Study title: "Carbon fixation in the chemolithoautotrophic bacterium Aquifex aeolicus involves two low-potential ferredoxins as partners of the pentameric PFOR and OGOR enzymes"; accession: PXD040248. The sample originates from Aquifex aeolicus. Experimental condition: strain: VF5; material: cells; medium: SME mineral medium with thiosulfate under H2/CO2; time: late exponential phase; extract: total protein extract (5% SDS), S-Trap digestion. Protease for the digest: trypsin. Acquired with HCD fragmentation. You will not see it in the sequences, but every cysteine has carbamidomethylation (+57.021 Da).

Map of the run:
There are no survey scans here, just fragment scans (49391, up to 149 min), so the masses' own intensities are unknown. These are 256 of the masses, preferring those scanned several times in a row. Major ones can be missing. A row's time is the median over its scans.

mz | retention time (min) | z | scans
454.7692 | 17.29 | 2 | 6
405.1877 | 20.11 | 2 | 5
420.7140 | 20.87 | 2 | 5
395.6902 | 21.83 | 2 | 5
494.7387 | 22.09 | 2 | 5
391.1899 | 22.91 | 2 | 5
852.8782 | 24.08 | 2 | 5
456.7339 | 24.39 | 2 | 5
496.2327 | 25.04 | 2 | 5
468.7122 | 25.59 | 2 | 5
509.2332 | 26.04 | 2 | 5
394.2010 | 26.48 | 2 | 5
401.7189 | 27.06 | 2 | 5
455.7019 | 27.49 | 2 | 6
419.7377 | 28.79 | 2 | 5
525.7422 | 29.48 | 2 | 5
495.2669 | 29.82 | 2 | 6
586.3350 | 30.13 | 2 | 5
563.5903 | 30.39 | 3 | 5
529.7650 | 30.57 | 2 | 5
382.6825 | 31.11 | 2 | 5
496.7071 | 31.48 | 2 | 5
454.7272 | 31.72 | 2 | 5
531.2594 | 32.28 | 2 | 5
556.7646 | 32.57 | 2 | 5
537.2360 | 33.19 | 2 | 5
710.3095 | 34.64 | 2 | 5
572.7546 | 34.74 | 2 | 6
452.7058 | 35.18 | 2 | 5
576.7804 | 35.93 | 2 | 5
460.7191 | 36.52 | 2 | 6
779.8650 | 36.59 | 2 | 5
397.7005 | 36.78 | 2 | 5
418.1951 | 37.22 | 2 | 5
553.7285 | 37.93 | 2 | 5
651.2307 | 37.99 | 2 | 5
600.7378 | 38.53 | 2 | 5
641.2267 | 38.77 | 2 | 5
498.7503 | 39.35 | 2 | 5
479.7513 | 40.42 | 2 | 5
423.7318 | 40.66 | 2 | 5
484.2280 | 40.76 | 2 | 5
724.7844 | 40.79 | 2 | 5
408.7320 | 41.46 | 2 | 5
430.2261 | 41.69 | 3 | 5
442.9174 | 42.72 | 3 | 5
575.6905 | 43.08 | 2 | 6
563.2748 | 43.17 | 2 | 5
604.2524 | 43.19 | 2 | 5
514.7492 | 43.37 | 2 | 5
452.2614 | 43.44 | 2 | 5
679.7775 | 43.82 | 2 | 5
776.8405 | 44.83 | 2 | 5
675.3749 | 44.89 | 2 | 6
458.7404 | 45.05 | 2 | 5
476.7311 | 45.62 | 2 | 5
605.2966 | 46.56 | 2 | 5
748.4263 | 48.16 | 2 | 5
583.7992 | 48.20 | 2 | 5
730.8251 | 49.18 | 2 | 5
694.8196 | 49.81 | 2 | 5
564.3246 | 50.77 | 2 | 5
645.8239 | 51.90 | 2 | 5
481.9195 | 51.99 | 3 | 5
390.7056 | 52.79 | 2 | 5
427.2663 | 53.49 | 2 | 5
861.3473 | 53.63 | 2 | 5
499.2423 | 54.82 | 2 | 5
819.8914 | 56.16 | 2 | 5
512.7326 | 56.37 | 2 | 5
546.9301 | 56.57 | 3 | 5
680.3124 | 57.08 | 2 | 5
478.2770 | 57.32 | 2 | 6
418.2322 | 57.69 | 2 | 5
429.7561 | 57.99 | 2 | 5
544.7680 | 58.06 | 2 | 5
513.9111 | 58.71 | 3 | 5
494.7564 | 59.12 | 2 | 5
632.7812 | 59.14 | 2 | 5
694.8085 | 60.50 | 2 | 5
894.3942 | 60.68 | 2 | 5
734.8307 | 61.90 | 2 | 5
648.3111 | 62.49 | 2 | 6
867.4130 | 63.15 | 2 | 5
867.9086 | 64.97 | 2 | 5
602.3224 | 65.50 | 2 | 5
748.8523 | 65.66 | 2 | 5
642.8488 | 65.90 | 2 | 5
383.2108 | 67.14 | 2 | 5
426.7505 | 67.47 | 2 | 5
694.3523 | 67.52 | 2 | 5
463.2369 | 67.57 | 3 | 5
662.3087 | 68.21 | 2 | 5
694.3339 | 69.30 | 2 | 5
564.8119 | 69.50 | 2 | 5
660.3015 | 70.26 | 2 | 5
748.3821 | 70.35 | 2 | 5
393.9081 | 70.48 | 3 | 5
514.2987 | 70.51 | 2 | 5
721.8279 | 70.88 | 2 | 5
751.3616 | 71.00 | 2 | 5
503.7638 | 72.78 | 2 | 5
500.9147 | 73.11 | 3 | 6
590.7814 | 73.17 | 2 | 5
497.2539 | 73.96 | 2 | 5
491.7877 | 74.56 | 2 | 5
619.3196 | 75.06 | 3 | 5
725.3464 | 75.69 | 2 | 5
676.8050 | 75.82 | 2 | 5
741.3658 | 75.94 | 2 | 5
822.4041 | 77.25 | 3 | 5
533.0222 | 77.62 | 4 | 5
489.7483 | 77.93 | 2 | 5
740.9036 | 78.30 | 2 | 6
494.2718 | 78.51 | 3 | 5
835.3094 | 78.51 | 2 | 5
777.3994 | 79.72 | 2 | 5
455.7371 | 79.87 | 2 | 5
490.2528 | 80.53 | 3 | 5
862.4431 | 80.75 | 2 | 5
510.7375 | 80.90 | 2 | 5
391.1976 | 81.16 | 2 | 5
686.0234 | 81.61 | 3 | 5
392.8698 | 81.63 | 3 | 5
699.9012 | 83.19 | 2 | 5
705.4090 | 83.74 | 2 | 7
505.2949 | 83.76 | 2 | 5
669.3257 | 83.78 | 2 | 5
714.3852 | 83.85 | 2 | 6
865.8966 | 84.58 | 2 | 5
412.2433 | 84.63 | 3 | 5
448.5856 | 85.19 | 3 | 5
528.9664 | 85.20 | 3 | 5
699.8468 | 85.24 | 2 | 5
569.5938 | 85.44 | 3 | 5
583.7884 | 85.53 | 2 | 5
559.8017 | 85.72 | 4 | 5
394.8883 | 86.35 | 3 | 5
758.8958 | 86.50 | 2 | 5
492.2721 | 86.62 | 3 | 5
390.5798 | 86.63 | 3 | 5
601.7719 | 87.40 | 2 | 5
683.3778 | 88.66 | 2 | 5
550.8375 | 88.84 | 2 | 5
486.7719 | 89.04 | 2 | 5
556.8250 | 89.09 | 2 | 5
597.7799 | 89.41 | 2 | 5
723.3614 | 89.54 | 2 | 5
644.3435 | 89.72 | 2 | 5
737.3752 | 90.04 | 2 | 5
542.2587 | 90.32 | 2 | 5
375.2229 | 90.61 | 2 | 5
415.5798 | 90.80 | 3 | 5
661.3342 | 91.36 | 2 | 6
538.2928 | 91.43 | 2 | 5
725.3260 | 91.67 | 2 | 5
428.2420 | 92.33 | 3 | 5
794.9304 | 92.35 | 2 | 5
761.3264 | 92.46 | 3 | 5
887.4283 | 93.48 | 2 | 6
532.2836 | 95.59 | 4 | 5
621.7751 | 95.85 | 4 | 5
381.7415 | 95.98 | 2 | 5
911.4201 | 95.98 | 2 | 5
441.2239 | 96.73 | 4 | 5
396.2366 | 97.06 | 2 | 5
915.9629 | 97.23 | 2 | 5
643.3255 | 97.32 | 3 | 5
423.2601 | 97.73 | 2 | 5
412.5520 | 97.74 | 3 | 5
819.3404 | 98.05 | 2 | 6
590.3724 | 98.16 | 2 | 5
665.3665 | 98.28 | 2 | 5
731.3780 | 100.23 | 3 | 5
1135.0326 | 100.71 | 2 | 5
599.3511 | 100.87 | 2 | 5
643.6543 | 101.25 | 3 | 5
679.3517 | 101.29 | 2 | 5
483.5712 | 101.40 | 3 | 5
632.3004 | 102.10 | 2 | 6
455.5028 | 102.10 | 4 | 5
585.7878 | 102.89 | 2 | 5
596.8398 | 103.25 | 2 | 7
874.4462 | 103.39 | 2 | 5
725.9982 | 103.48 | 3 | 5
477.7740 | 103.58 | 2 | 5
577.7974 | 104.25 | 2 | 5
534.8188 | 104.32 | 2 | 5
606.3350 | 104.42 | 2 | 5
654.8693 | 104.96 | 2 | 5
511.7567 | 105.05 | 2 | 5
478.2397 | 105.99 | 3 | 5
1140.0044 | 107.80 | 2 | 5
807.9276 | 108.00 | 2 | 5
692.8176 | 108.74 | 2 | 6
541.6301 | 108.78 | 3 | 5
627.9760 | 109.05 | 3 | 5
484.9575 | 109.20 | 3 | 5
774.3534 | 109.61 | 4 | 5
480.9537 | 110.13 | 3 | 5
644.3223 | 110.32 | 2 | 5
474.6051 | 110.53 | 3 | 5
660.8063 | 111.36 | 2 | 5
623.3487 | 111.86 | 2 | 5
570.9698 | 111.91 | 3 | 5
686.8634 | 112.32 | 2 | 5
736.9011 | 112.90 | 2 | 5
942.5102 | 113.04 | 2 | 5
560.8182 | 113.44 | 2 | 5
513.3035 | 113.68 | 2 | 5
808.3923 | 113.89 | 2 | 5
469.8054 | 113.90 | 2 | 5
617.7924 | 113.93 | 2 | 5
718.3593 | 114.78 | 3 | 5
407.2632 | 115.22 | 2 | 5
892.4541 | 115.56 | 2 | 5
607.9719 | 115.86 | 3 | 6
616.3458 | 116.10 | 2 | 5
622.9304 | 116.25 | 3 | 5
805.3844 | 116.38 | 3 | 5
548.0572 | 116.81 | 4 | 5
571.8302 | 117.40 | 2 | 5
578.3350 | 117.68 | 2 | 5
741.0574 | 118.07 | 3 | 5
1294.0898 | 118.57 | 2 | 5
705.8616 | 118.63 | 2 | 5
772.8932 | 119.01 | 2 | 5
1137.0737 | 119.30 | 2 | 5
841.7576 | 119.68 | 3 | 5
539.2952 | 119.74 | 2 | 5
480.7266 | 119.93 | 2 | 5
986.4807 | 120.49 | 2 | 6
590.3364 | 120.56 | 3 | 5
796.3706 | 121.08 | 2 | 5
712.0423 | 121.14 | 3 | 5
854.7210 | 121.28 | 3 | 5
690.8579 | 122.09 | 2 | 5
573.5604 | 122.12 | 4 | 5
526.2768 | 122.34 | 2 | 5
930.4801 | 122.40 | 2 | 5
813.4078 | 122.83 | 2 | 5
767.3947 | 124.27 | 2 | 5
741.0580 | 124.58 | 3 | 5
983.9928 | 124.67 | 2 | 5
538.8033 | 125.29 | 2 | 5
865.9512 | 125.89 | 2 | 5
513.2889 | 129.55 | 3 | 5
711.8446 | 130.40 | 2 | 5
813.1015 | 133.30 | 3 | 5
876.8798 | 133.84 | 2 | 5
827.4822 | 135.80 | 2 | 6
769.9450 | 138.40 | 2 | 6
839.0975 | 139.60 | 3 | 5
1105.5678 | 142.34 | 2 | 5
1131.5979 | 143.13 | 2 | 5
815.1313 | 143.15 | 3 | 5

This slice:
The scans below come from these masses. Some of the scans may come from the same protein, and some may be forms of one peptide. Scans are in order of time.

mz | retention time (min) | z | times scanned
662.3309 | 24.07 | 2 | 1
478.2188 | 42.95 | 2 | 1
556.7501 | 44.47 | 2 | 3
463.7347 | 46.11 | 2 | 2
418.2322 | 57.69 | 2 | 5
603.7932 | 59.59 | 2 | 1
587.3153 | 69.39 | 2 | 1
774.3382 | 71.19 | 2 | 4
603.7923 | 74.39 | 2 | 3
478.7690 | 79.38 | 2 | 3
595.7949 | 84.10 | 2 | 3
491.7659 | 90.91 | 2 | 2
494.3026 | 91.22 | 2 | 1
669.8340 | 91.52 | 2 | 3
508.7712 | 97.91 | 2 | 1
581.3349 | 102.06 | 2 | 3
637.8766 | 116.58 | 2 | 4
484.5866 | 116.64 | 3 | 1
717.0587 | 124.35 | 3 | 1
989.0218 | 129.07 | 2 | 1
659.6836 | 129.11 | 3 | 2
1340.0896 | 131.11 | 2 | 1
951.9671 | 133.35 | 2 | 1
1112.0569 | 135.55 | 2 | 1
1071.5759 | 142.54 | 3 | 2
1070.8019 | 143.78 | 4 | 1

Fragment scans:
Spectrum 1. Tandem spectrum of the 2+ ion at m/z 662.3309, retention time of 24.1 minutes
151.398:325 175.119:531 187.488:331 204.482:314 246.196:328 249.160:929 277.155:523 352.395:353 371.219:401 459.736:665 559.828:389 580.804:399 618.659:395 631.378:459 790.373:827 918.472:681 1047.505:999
Sequences that fit:
#1 YLEKEETQQR [very strong, 99%]
From: Uncharacterized protein aq_250 (aq_250, O66611)
Labelled peaks: 175.119 = y1, 249.160 = a2, 277.155 = b2, 459.736 = y7++, 580.804 = y9++, 790.373 = y6, 918.472 = y7, 1047.505 = y8

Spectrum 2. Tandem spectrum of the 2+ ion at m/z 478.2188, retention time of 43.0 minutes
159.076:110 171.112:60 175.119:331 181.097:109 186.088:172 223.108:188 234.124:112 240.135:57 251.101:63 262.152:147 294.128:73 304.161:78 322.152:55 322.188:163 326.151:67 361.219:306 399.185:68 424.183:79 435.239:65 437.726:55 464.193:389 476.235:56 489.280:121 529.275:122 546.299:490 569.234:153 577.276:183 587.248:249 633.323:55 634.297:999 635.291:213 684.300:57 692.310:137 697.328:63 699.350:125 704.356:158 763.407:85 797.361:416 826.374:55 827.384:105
Sequences that fit:
#1 GTYGICER [very strong, 99%]
From: Uncharacterized protein aq_250 (aq_250, O66611)
Labelled peaks: 159.076 = b2, 175.119 = y1, 304.161 = y2, 399.185 = y6++, 464.193 = y3, 577.276 = y4, 634.297 = y5, 797.361 = y6

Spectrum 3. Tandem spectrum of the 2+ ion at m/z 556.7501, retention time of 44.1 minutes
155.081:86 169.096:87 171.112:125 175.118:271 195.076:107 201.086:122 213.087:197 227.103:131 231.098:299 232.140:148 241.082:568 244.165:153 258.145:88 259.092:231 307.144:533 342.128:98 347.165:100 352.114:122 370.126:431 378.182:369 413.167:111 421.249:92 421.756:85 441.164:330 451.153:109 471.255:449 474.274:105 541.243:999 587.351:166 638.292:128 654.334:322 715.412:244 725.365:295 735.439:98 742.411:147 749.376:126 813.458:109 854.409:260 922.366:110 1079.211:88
Sequences that fit:
#1 EEEAIYACK [very strong, 99%]
From: UTP--glucose-1-phosphate uridylyltransferase (galF, O67602)
Labelled peaks: 201.086 = internal EA, 231.098 = a2, 241.082 = b2-H2O, 259.092 = b2, 307.144 = y2, 370.126 = b3-H2O, 378.182 = y3, 441.164 = b4-H2O, 541.243 = y4, 654.334 = y5, 725.365 = y6, 854.409 = y7

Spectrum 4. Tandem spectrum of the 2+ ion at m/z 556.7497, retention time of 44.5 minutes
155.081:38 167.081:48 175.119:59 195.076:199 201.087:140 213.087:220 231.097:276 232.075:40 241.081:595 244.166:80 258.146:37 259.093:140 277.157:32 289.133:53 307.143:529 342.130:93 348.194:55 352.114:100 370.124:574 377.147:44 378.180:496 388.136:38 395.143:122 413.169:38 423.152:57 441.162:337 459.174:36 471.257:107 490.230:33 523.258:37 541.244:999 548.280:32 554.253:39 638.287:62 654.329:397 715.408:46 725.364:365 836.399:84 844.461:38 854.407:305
Same precursor as scan 3 and at about the same time. Recurring here: scan 3's b2, y2, y3, y4, y5, y6 and y7.
Sequences that fit:
#1 EEEAIYACK [very strong, 99%]
From: UTP--glucose-1-phosphate uridylyltransferase (galF, O67602)
Labelled peaks: 201.087 = internal EA, 231.097 = a2, 232.075 = internal AC, 241.081 = b2-H2O, 259.093 = b2, 277.157 = internal IY, 289.133 = y2-H2O, 307.143 = y2, 348.194 = internal AIY, 370.124 = b3-H2O, 378.180 = y3, 388.136 = b3, 441.162 = b4-H2O, 459.174 = b4, 541.244 = y4, 654.329 = y5, 725.364 = y6, 836.399 = y7-H2O, 854.407 = y7

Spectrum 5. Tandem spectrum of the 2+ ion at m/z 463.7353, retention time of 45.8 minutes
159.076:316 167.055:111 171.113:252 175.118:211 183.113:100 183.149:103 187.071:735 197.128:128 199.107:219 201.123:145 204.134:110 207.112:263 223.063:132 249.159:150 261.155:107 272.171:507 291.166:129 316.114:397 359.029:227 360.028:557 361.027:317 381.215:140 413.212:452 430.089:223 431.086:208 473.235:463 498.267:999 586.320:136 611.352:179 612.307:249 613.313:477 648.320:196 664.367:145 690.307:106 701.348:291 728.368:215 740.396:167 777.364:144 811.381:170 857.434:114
Sequences that fit:
#1 GEEIPEPR [strong, 90%]
From: Uncharacterized protein aq_250 (aq_250, O66611)
Labelled peaks: 159.076 = a2, 175.118 = y1, 187.071 = b2, 272.171 = y2, 316.114 = b3, 498.267 = y4, 611.352 = y5, 740.396 = y6

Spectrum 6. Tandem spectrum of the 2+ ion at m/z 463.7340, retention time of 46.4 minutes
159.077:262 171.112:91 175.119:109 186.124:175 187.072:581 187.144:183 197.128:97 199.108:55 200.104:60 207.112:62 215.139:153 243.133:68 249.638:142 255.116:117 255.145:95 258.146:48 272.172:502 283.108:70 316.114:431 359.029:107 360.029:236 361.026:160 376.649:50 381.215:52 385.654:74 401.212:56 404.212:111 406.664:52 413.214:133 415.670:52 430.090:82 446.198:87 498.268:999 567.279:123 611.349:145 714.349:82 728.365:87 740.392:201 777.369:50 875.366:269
The same precursor as scan 5. Recurring here: scan 5's b2, b3, y1, y2, y4, y5 and y6.
Sequences that fit:
#1 GEEIPEPR [very strong, 99%]
From: Uncharacterized protein aq_250 (aq_250, O66611)
Labelled peaks: 159.077 = a2, 175.119 = y1, 187.072 = b2, 215.139 = internal EI-CO, 243.133 = internal EI, 249.638 = y4++, 255.145 = y2-NH3, 272.172 = y2, 316.114 = b3, 401.212 = y3, 498.268 = y4, 611.349 = y5, 740.392 = y6

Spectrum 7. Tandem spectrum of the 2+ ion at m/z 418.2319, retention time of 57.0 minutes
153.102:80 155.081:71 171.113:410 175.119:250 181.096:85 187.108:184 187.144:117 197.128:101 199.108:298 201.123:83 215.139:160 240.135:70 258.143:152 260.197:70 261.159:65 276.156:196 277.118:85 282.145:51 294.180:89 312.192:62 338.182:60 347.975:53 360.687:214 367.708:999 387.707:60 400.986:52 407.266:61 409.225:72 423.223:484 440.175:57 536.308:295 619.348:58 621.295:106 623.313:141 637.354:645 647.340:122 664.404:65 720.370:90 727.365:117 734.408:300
Sequences that fit:
#1 TPTIFEK [very strong, 99%]
From: UTP--glucose-1-phosphate uridylyltransferase (galF, O67602)
Labelled peaks: 171.113 = a2, 181.096 = b2-H2O, 187.144 = internal TI-CO, 197.128 = internal TI-H2O, 199.108 = b2, 215.139 = internal TI, 258.143 = y2-H2O, 261.159 = internal IF, 276.156 = y2, 277.118 = internal FE, 282.145 = b3-H2O, 294.180 = internal PTI-H2O, 312.192 = internal PTI, 367.708 = y6++, 409.225 = parent-H2O++, 423.223 = y3, 536.308 = y4, 619.348 = y5-H2O, 637.354 = y5, 734.408 = y6

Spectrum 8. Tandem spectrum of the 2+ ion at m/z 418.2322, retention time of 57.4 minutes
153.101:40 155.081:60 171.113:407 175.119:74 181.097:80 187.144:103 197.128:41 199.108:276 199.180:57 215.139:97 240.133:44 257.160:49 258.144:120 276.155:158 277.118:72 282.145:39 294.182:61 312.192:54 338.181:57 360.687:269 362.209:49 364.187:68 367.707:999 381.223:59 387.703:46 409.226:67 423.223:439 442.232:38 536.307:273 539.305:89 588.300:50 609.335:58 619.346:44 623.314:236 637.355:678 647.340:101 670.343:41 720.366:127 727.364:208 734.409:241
Same precursor as scan 7 and at about the same time. Recurring here: that scan's b2, y2, y3, y4, y5, y6 and y6++.
Sequences that fit:
#1 TPTIFEK [very strong, 99%]
From: UTP--glucose-1-phosphate uridylyltransferase (galF, O67602)
Labelled peaks: 171.113 = a2, 181.097 = b2-H2O, 187.144 = internal TI-CO, 197.128 = internal TI-H2O, 199.108 = b2, 215.139 = internal TI, 258.144 = y2-H2O, 276.155 = y2, 277.118 = internal FE, 282.145 = b3-H2O, 294.182 = internal PTI-H2O, 312.192 = internal PTI, 362.209 = internal TIF, 367.707 = y6++, 409.226 = parent-H2O++, 423.223 = y3, 536.307 = y4, 588.300 = internal PTIFE, 619.346 = y5-H2O, 637.355 = y5, 734.409 = y6

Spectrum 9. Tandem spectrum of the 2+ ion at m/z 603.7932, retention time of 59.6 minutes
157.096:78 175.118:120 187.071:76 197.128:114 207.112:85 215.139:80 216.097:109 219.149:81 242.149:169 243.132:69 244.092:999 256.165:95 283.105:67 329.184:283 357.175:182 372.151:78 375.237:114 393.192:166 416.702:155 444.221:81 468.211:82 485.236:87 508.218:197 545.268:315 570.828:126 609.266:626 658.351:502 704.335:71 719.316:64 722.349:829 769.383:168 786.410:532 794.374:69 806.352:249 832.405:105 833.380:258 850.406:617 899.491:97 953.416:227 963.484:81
Sequences that fit:
#1 GGEIQLTDAM[+15.9949]R [very strong, 99%]
From: UTP--glucose-1-phosphate uridylyltransferase (galF, O67602)
Labelled peaks: 175.118 = y1, 187.071 = internal GE, 197.128 = internal LT-H2O, 215.139 = internal LT, 216.097 = a3, 242.149 = internal IQ, 243.132 = internal EI, 244.092 = b3, 329.184 = a4, 357.175 = b4, 393.192 = y3, 416.702 = y7-H2O++, 444.221 = y4-CH4SO, 468.211 = b5-NH3, 485.236 = b5, 508.218 = y4, 545.268 = y5-CH4SO, 609.266 = y5, 658.351 = y6-CH4SO, 704.335 = y6-H2O, 722.349 = y6, 786.410 = y7-CH4SO, 832.405 = y7-H2O, 833.380 = y7-NH3, 850.406 = y7, 899.491 = y8-CH4SO, 963.484 = y8

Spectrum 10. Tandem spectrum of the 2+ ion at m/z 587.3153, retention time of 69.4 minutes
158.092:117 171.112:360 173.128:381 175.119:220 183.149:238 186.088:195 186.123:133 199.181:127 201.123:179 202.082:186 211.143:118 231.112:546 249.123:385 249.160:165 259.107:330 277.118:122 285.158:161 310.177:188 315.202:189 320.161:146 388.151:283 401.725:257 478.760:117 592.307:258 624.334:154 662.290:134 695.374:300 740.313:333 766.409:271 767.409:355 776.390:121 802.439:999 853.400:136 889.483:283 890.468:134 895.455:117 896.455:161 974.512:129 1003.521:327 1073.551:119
Sequences that fit:
#1 GINSPLSSSVGR [strong, 90%]
From: Carbamoyltransferase (hypF, O66902)
Labelled peaks: 158.092 = y1-NH3, 171.112 = b2, 175.119 = y1, 285.158 = b3, 401.725 = y8++, 592.307 = y6, 802.439 = y8, 889.483 = y9, 1003.521 = y10
Apparently also in the isolation window: EFEAATNVYK (2+), giving 277.118 = b2, 310.177 = y2, 624.334 = y5, 695.374 = y6, 766.409 = y7, 895.455 = y8

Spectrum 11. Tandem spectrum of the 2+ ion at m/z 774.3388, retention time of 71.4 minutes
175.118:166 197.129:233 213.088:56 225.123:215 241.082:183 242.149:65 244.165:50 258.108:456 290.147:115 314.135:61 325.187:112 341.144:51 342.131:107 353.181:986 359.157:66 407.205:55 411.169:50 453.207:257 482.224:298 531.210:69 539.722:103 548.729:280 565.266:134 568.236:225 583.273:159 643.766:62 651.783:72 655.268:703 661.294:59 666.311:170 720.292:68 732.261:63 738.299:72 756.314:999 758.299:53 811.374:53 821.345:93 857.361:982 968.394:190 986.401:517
Sequences that fit: unassigned

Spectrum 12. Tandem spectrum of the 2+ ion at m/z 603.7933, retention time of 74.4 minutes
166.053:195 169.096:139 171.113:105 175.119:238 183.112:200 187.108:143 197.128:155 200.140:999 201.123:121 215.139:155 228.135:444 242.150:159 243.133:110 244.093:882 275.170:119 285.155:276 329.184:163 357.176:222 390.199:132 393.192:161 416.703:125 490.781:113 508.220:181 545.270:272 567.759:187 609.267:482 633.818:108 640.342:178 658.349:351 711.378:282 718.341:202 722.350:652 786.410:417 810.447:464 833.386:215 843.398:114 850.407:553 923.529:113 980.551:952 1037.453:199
The same precursor as scan 9, but 15 min later. Shared peaks include that scan's b3, b4, y1, y3, y4, y5, y6 and y7.
Sequences that fit:
#1 GGEIQLTDAM[+15.9949]R [very strong, 99%]
From: UTP--glucose-1-phosphate uridylyltransferase (galF, O67602)
Labelled peaks: 175.119 = y1, 244.093 = b3, 329.184 = a4, 357.176 = b4, 393.192 = y3, 416.703 = y7-H2O++, 508.220 = y4, 545.270 = y5-CH4SO, 609.267 = y5, 658.349 = y6-CH4SO, 722.350 = y6, 786.410 = y7-CH4SO, 833.386 = y7-NH3, 850.407 = y7
Apparently also in the isolation window: NIGIVAHIDAGK (2+), giving 228.135 = b2, 275.170 = y3, 285.155 = b3, 390.199 = y4, 640.342 = y6, 711.378 = y7, 810.447 = y8, 923.529 = y9, 980.551 = y10

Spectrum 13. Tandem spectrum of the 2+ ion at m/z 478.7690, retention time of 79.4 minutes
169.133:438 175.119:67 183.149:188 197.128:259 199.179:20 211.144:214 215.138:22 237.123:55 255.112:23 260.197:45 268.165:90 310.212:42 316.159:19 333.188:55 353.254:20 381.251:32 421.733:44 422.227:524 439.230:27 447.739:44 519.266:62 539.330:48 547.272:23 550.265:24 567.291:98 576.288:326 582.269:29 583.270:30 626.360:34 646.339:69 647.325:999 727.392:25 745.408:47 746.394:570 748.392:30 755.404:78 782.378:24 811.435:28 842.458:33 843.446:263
Sequences that fit:
#1 LPVAGWGTR [very strong, 99%]
From: UTP--glucose-1-phosphate uridylyltransferase (galF, O67602)
Labelled peaks: 169.133 = internal PV-CO, 175.119 = y1, 183.149 = a2, 197.128 = internal PV, 211.144 = b2, 268.165 = internal PVA, 310.212 = b3, 316.159 = y3-NH3, 333.188 = y3, 353.254 = a4, 381.251 = b4, 422.227 = y8++, 519.266 = y4, 576.288 = y5, 647.325 = y6, 746.394 = y7, 843.446 = y8

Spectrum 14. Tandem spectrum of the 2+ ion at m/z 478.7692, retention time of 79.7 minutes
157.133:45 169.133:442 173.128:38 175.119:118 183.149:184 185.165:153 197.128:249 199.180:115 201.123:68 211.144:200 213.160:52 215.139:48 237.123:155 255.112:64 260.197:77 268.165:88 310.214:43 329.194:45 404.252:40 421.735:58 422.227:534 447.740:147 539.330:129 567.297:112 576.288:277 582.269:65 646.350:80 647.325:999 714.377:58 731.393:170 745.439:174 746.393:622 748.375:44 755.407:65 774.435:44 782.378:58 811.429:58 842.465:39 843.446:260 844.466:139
Same precursor as scan 13 and at about the same time. The peaks in common include that scan's b2, b3, y1, y5, y6, y7, y8 and y8++.
Sequences that fit:
#1 LPVAGWGTR [very strong, 99%]
From: UTP--glucose-1-phosphate uridylyltransferase (galF, O67602)
Labelled peaks: 169.133 = internal PV-CO, 175.119 = y1, 183.149 = a2, 197.128 = internal PV, 211.144 = b2, 268.165 = internal PVA, 310.214 = b3, 422.227 = y8++, 576.288 = y5, 647.325 = y6, 746.393 = y7, 843.446 = y8

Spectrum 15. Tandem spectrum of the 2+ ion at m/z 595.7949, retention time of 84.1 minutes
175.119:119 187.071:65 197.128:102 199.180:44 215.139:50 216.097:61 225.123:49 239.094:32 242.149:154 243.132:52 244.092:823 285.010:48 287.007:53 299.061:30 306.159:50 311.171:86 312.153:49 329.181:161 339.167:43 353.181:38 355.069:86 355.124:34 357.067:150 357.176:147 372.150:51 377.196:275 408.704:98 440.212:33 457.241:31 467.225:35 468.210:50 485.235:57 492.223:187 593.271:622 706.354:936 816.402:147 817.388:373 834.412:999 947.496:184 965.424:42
Against scan 9, this peptide measures about 16.00 Da lighter. Recurring here: scan 9's b3, b4, b5 and y1. Shifted by that mass: that scan's y3 to 377.196, y4 to 492.223, y5 to 593.271, y6 to 706.354, y7 to 834.412.
Sequences that fit:
#1 GGEIQLTDAMR [very strong, 99%]
From: UTP--glucose-1-phosphate uridylyltransferase (galF, O67602)
Labelled peaks: 175.119 = y1, 187.071 = internal GE, 197.128 = internal LT-H2O, 215.139 = internal LT, 216.097 = a3, 225.123 = internal EI-H2O, 242.149 = internal IQ, 243.132 = internal EI, 244.092 = b3, 306.159 = y2, 329.181 = a4, 339.167 = b4-H2O, 357.176 = b4, 377.196 = y3, 408.704 = y7-H2O++, 457.241 = a5, 467.225 = b5-H2O, 468.210 = b5-NH3, 485.235 = b5, 492.223 = y4, 593.271 = y5, 706.354 = y6, 816.402 = y7-H2O, 817.388 = y7-NH3, 834.412 = y7, 947.496 = y8

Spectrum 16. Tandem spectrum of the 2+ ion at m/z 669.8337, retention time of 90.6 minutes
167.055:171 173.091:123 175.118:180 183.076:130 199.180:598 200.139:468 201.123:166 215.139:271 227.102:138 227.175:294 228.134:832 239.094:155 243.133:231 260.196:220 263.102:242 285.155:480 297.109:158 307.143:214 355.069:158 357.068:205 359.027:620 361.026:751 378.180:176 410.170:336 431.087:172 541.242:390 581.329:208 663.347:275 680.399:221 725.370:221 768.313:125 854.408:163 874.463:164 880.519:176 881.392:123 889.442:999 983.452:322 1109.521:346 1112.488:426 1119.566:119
Compared with scan 3, the neutral mass is about 226.17 Da heavier. Recurring here: that scan's y2, y3, y4, y6 and y7.
Sequences that fit:
#1 LLEEEAIYACK [very strong, 99%]
From: UTP--glucose-1-phosphate uridylyltransferase (galF, O67602)
Labelled peaks: 199.180 = a2, 227.175 = b2, 307.143 = y2, 378.180 = y3, 541.242 = y4, 725.370 = y6, 854.408 = y7, 983.452 = y8, 1112.488 = y9

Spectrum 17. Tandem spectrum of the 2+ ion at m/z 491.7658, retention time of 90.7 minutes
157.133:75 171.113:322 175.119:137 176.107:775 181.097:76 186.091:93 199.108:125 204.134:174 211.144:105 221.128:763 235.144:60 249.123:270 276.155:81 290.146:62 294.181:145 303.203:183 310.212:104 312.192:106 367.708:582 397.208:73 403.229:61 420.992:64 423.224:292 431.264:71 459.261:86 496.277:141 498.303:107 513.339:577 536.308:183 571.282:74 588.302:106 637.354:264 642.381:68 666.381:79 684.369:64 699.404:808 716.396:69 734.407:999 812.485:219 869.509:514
Against scan 8, this peptide measures about 147.07 Da heavier. The peaks in common include scan 8's y2, y3, y4, y5, y6 and y6++.
Sequences that fit:
#1 FTPTIFEK [very strong, 99%]
From: UTP--glucose-1-phosphate uridylyltransferase (galF, O67602)
Labelled peaks: 221.128 = a2, 249.123 = b2, 276.155 = y2, 294.181 = internal PTI-H2O, 312.192 = internal PTI, 367.708 = y6++, 423.224 = y3, 459.261 = internal PTIF, 536.308 = y4, 588.302 = internal PTIFE, 637.354 = y5, 716.396 = y6-H2O, 734.407 = y6

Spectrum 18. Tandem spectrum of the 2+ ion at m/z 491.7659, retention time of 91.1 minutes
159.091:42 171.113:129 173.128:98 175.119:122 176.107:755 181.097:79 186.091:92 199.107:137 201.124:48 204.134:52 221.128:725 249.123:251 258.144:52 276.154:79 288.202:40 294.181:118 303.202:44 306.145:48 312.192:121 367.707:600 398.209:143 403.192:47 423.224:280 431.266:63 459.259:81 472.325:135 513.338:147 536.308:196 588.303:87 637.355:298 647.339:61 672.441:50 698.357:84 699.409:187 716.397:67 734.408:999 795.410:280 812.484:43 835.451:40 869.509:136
Same precursor as scan 17 and at about the same time. Recurring here: that scan's b2, y2, y3, y4, y5, y6 and y6++.
Sequences that fit:
#1 FTPTIFEK [very strong, 99%]
From: UTP--glucose-1-phosphate uridylyltransferase (galF, O67602)
Labelled peaks: 171.113 = internal TP-CO, 181.097 = internal TP-H2O, 199.107 = internal TP, 221.128 = a2, 249.123 = b2, 258.144 = y2-H2O, 276.154 = y2, 294.181 = internal PTI-H2O, 312.192 = internal PTI, 367.707 = y6++, 423.224 = y3, 459.259 = internal PTIF, 536.308 = y4, 588.303 = internal PTIFE, 637.355 = y5, 716.397 = y6-H2O, 734.408 = y6, 835.451 = y7

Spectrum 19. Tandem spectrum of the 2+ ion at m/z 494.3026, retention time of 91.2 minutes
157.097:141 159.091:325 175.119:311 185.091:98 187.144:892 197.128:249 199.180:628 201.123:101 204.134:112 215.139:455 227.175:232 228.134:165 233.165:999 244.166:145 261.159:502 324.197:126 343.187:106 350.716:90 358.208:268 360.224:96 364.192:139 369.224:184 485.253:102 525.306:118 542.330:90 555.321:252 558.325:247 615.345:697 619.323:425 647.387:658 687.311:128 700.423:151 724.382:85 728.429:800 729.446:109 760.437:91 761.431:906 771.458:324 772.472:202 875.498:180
Sequences that fit:
#1 LINPIYVR [weak, 40%]
#2 something else [weak, 60%]
From: UTP--glucose-1-phosphate uridylyltransferase (galF, O67602), if the peptide is right
Labelled peaks: 175.119 = y1, 199.180 = a2, 227.175 = b2, 324.197 = y5++, 647.387 = y5, 761.431 = y6

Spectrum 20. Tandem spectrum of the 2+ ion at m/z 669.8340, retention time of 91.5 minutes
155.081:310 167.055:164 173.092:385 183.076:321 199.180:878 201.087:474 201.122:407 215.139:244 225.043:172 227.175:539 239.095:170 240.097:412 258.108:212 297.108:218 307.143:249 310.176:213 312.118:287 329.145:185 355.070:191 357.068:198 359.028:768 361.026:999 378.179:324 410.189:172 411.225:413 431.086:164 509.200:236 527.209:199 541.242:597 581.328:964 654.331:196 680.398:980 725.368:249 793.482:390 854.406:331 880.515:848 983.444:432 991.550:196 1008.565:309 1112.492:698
The same precursor as scan 16. Shared peaks include that scan's b2, y2, y3, y4, y6, y7, y8 and y9.
Sequences that fit:
#1 LLEEEAIYACK [very strong, 99%]
From: UTP--glucose-1-phosphate uridylyltransferase (galF, O67602)
Labelled peaks: 199.180 = a2, 227.175 = b2, 307.143 = y2, 378.179 = y3, 541.242 = y4, 654.331 = y5, 725.368 = y6, 854.406 = y7, 983.444 = y8, 1112.492 = y9

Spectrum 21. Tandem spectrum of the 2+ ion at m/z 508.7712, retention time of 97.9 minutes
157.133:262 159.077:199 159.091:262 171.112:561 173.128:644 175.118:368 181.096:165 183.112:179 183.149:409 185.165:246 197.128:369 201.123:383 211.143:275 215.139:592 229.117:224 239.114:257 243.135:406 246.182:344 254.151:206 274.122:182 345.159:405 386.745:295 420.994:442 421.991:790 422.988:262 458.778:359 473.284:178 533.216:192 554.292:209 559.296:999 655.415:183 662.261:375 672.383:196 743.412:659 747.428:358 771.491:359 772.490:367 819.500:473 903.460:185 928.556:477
Sequences that fit:
#1 LCAIPWTR [very strong, 99%]
From: Uncharacterized protein aq_250 (aq_250, O66611)
Labelled peaks: 159.091 = W immonium, 175.118 = y1, 274.122 = b2, 345.159 = b3, 559.296 = y4, 672.383 = y5, 743.412 = y6, 903.460 = y7

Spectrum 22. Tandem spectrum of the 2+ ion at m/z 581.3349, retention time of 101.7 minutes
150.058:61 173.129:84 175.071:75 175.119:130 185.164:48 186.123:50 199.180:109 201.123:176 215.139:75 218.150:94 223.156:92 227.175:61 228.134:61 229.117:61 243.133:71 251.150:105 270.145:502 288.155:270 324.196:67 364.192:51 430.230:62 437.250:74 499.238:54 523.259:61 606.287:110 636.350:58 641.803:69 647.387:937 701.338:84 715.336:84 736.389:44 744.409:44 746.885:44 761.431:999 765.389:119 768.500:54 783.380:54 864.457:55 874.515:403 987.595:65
Sequences that fit:
#1 SSLINPIYVR [very strong, 99%]
From: UTP--glucose-1-phosphate uridylyltransferase (galF, O67602)
Labelled peaks: 173.129 = internal SL-CO, 175.071 = b2, 175.119 = y1, 199.180 = internal LI-CO, 201.123 = internal SL, 227.175 = internal LI, 228.134 = internal IN, 270.145 = b3-H2O, 288.155 = b3, 324.196 = y5++, 437.250 = y3, 647.387 = y5, 744.409 = y6-NH3, 761.431 = y6, 874.515 = y7, 987.595 = y8

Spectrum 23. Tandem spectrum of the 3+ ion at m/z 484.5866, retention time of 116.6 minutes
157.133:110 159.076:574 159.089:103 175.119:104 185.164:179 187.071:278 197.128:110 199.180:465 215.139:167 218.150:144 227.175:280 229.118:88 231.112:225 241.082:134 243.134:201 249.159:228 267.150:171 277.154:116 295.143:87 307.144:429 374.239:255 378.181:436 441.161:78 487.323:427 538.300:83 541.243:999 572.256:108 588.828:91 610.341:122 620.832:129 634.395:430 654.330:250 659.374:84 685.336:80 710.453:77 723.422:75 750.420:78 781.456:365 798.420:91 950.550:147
Compared with scan 20, the neutral mass is about 113.08 Da heavier. The peaks in common include that scan's b2, y2, y3, y4 and y5.
Sequences that fit:
#1 LLLEEEAIYACK [strong, 90%]
From: UTP--glucose-1-phosphate uridylyltransferase (galF, O67602)
Labelled peaks: 199.180 = a2, 227.175 = b2, 307.144 = y2, 378.181 = y3, 541.243 = y4, 654.330 = y5, 798.420 = b7

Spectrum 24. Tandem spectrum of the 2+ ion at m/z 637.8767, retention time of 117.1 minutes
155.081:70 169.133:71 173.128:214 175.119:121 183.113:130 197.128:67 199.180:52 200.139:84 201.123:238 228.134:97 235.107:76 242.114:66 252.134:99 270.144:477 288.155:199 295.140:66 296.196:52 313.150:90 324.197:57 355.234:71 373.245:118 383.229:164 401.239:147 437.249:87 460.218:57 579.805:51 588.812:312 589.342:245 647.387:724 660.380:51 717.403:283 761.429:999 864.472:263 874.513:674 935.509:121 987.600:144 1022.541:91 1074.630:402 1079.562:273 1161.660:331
Compared with scan 22, this peptide measures about 113.08 Da heavier. Recurring here: that scan's y1, y3, y5, y5++, y6, y7 and y8. Shifted by that mass: that scan's b2 to 288.155 (b3 here), b3 to 401.239 (b4 here).
Sequences that fit:
#1 ISSLINPIYVR [very strong, 99%]
From: UTP--glucose-1-phosphate uridylyltransferase (galF, O67602)
Labelled peaks: 173.128 = a2, 175.119 = y1, 183.113 = b2-H2O, 200.139 = internal IN-CO, 201.123 = b2, 228.134 = internal IN, 270.144 = b3-H2O, 288.155 = b3, 324.197 = y5++, 373.245 = a4, 383.229 = b4-H2O, 401.239 = b4, 437.249 = y3, 647.387 = y5, 761.429 = y6, 874.513 = y7, 987.600 = y8, 1074.630 = y9, 1161.660 = y10

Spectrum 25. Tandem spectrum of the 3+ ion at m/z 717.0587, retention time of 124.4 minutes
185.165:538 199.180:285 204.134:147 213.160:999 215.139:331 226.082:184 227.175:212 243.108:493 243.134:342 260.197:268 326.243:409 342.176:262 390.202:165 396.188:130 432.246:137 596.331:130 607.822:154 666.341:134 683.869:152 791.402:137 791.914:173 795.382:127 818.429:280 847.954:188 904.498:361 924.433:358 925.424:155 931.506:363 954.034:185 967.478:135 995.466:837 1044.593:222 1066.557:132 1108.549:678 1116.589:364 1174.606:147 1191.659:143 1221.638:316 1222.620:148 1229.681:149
Sequences that fit:
#1 NQVILSQHIGDIENLNTLK [strong, 90%]
From: Carbamoyltransferase (hypF, O66902)
Labelled peaks: 226.082 = b2-NH3, 243.108 = b2, 260.197 = y2, 342.176 = b3, 683.869 = y12++, 847.954 = y15++, 904.498 = y16++, 954.034 = y17++, 1116.589 = y10, 1229.681 = y11
Apparently also in the isolation window: VLILAEEAYEVGK (2+), giving 204.134 = y2, 213.160 = b2, 326.243 = b3, 432.246 = y4, 666.341 = y6, 795.382 = y7, 924.433 = y8, 995.466 = y9, 1108.549 = y10, 1221.638 = y11

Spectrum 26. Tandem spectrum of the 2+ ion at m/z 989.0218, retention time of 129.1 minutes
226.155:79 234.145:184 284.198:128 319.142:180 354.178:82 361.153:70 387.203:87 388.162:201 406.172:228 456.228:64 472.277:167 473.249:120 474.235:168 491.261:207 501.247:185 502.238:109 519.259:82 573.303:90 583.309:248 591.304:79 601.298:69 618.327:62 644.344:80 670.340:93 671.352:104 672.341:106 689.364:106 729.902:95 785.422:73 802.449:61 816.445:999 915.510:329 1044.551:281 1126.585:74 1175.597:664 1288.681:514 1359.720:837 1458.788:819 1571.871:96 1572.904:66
Sequences that fit:
#1 FGNSIVALMEVPKEEVSK [very strong, 99%]
From: UTP--glucose-1-phosphate uridylyltransferase (galF, O67602)
Labelled peaks: 226.155 = internal PK, 234.145 = y2, 284.198 = internal IVA, 319.142 = b3, 388.162 = b4-H2O, 406.172 = b4, 491.261 = a5, 501.247 = b5-H2O, 502.238 = b5-NH3, 519.259 = b5, 583.309 = internal PKEEV, 591.304 = y5, 601.298 = b6-NH3, 618.327 = b6, 670.340 = internal PKEEVS, 671.352 = b7-H2O, 672.341 = b7-NH3, 689.364 = b7, 729.902 = y13++, 785.422 = b8-NH3, 802.449 = b8, 816.445 = y7, 915.510 = y8, 1044.551 = y9, 1175.597 = y10, 1288.681 = y11, 1359.720 = y12, 1458.788 = y13, 1571.871 = y14

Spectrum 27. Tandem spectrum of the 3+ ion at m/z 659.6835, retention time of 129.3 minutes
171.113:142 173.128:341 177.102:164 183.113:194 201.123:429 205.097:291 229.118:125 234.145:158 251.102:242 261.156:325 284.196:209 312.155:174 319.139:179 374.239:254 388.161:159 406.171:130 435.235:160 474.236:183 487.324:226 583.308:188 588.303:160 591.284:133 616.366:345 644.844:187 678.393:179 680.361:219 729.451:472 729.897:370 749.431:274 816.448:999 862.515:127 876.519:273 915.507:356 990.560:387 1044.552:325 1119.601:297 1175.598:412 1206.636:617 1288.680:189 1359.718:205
Same neutral mass as scan 26, in a different charge state and at about the same time. Shared peaks include scan 26's y2, y7, y8, y9, y10, y11, y12 and y13++.
Sequences that fit:
#1 FGNSIVALMEVPKEEVSK [very strong, 99%]
From: UTP--glucose-1-phosphate uridylyltransferase (galF, O67602)
Labelled peaks: 171.113 = internal VA, 173.128 = internal SI-CO, 177.102 = a2, 183.113 = internal SI-H2O, 201.123 = internal SI, 205.097 = b2, 229.118 = internal EV, 234.145 = y2, 284.196 = internal IVA, 319.139 = b3, 388.161 = b4-H2O, 406.171 = b4, 583.308 = internal PKEEV, 588.303 = y10++, 644.844 = y11++, 680.361 = y12++, 729.897 = y13++, 816.448 = y7, 915.507 = y8, 1044.552 = y9, 1175.598 = y10, 1288.680 = y11, 1359.718 = y12

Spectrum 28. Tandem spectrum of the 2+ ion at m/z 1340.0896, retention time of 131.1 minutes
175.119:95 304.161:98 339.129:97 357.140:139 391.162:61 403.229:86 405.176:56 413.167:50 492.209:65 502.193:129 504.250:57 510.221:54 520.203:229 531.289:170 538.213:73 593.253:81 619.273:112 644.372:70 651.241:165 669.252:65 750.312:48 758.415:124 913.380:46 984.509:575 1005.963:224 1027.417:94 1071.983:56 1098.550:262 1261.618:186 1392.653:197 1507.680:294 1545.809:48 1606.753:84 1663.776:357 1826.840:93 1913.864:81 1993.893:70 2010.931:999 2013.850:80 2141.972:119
Sequences that fit:
#1 ESGTYMPSYGVDMYNPENIQVER [very strong, 99%]
From: Uncharacterized protein aq_250 (aq_250, O66611)
Labelled peaks: 175.119 = y1, 304.161 = y2, 357.140 = b4-H2O, 403.229 = y3, 405.176 = internal PSYG, 510.221 = a5, 520.203 = b5-H2O, 531.289 = y4, 538.213 = b5, 619.273 = internal PSYGVD, 644.372 = y5, 651.241 = b6-H2O, 669.252 = b6, 758.415 = y6, 984.509 = y8, 1005.963 = y17++, 1098.550 = y9, 1261.618 = y10, 1392.653 = y11, 1507.680 = y12, 1606.753 = y13, 1663.776 = y14, 1826.840 = y15, 1913.864 = y16, 1993.893 = y17-NH3, 2010.931 = y17, 2141.972 = y18

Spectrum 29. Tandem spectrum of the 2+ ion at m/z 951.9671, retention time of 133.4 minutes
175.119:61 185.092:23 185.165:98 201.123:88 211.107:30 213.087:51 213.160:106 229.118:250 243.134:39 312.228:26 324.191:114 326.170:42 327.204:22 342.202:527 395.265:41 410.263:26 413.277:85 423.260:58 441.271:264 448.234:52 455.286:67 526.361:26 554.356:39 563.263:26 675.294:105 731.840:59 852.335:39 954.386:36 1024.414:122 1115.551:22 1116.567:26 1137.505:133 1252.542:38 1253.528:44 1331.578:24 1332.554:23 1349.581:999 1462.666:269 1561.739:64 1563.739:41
Sequences that fit:
#1 EVLVLPDIATCEDCLR [very strong, 99%]
From: Carbamoyltransferase (hypF, O66902)
Labelled peaks: 175.119 = y1, 185.092 = internal PD-CO, 185.165 = internal VL-CO, 201.123 = a2, 211.107 = b2-H2O, 213.087 = internal PD, 213.160 = internal VL, 229.118 = b2, 312.228 = internal VLV, 324.191 = b3-H2O, 326.170 = internal LPD, 342.202 = b3, 413.277 = a4, 423.260 = b4-H2O, 441.271 = b4, 448.234 = y3, 526.361 = a5, 554.356 = b5, 563.263 = y4, 675.294 = y11++, 731.840 = y12++, 852.335 = y6, 1024.414 = y8, 1137.505 = y9, 1252.542 = y10, 1331.578 = y11-H2O, 1332.554 = y11-NH3, 1349.581 = y11, 1462.666 = y12, 1561.739 = y13

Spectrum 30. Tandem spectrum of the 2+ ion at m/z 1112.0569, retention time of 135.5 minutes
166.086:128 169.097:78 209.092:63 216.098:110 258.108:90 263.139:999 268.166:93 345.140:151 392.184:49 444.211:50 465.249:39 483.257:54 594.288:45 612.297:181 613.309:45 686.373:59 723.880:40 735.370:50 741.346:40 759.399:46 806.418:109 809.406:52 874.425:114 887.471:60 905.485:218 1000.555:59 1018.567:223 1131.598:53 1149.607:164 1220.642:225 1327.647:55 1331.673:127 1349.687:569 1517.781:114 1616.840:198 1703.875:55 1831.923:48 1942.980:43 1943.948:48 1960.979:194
Sequences that fit:
#1 EQLGLGHAVLMAEPAVSQEPF [very strong, 99%]
From: UTP--glucose-1-phosphate uridylyltransferase (galF, O67602)
Labelled peaks: 166.086 = y1, 169.097 = internal PA, 216.098 = internal SQ, 258.108 = b2, 263.139 = y2, 268.166 = internal PAV, 345.140 = internal SQE, 392.184 = y3, 444.211 = internal VSQE, 483.257 = internal PAVSQ, 612.297 = internal PAVSQE, 723.880 = b14++, 735.370 = b7, 759.399 = b15++, 806.418 = b8, 874.425 = y8, 887.471 = b9-H2O, 905.485 = b9, 1000.555 = b10-H2O, 1018.567 = b10, 1131.598 = b11-H2O, 1149.607 = b11, 1220.642 = b12, 1331.673 = b13-H2O, 1349.687 = b13, 1517.781 = b15, 1616.840 = b16, 1703.875 = b17, 1831.923 = b18, 1942.980 = b19-H2O, 1943.948 = b19-NH3, 1960.979 = b19

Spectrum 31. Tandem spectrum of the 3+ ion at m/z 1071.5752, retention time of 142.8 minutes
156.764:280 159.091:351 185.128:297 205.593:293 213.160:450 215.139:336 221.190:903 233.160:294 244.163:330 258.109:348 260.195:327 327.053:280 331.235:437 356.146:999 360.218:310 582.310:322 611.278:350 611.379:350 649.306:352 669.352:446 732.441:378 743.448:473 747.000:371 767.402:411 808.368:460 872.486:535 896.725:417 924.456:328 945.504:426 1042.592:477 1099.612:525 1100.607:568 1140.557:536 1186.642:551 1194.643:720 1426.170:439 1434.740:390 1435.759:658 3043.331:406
Sequences that fit: unidentified

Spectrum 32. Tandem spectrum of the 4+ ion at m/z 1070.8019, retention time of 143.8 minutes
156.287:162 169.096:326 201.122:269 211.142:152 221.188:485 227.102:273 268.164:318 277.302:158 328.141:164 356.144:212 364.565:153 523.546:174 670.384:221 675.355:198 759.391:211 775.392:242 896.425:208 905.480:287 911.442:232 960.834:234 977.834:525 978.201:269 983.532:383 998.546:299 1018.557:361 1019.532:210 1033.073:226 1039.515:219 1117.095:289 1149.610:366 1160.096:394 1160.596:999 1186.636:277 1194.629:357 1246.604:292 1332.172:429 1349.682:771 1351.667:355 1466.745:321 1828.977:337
Sequences that fit:
#1 EQLGLGHAVLMAEPAVSQEPFFVALGDIIVENEEEELKK as its M+1 isotope [weak, 60%]
#2 something else [weak, 40%]
From: UTP--glucose-1-phosphate uridylyltransferase (galF, O67602), if the peptide is right
Labelled peaks: 268.164 = internal PAV, 675.355 = b13++, 759.391 = b15++, 905.480 = b9, 1018.557 = b10, 1149.610 = b11, 1160.096 = y20++, 1160.596 = y20++ M+1, 1246.604 = y10, 1332.172 = y23++, 1349.682 = b13, 1828.977 = y16

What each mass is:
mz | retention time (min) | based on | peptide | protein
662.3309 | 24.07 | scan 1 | YLEKEETQQR | aq_250
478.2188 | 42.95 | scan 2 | GTYGICER | aq_250
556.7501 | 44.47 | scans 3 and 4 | EEEAIYACK | galF
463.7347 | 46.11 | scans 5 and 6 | GEEIPEPR | aq_250
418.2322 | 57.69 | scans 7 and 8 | TPTIFEK | galF
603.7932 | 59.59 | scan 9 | GGEIQLTDAM[+15.9949]R | galF
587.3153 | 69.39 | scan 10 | GINSPLSSSVGR | hypF
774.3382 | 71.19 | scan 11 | not assigned | -
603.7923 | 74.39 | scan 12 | GGEIQLTDAM[+15.9949]R | galF
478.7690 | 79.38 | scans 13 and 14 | LPVAGWGTR | galF
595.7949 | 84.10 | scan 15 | GGEIQLTDAMR | galF
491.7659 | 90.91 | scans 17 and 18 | FTPTIFEK | galF
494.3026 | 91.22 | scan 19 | LINPIYVR (only a guess) | galF, if the peptide is right
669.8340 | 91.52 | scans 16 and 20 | LLEEEAIYACK | galF
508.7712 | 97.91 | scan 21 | LCAIPWTR | aq_250
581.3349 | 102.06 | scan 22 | SSLINPIYVR | galF
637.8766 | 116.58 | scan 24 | ISSLINPIYVR | galF
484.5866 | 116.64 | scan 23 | LLLEEEAIYACK | galF
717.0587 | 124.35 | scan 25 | NQVILSQHIGDIENLNTLK | hypF
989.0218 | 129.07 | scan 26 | FGNSIVALMEVPKEEVSK | galF
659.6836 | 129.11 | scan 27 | FGNSIVALMEVPKEEVSK | galF
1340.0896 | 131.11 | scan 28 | ESGTYMPSYGVDMYNPENIQVER | aq_250
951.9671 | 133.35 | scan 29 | EVLVLPDIATCEDCLR | hypF
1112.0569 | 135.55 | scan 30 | EQLGLGHAVLMAEPAVSQEPF | galF
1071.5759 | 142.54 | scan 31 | not assigned | -
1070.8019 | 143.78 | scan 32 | EQLGLGHAVLMAEPAVSQEPFFVALGDIIVENEEEELKK as its M+1 isotope (uncertain) | galF, if the peptide is right

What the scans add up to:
- Scans 1, 2, 5, 6, 21 and 28: 5 peptides of Uncharacterized protein aq_250 (aq_250, O66611). These scans cover residues 24-33, 81-88, 90-105 and 117-139 of its 145 residues.
- Scans 3, 4, 7, 8, 9, 12, 13, 14, 15, 16, 17, 18, 20, 22, 23, 24, 26, 27 and 30: 11 peptides of UTP--glucose-1-phosphate uridylyltransferase (galF, O67602). These scans cover residues 9-17, 93-103, 106-126, 152-169, 209-216 and 225-247 of its 297 residues. Scans 19 and 32 may belong here too.
- Scans 10, 25 and 29: 3 peptides of Carbamoyltransferase (hypF, O66902). These scans cover residues 99-114, 417-435 and 595-606 of its 746 residues.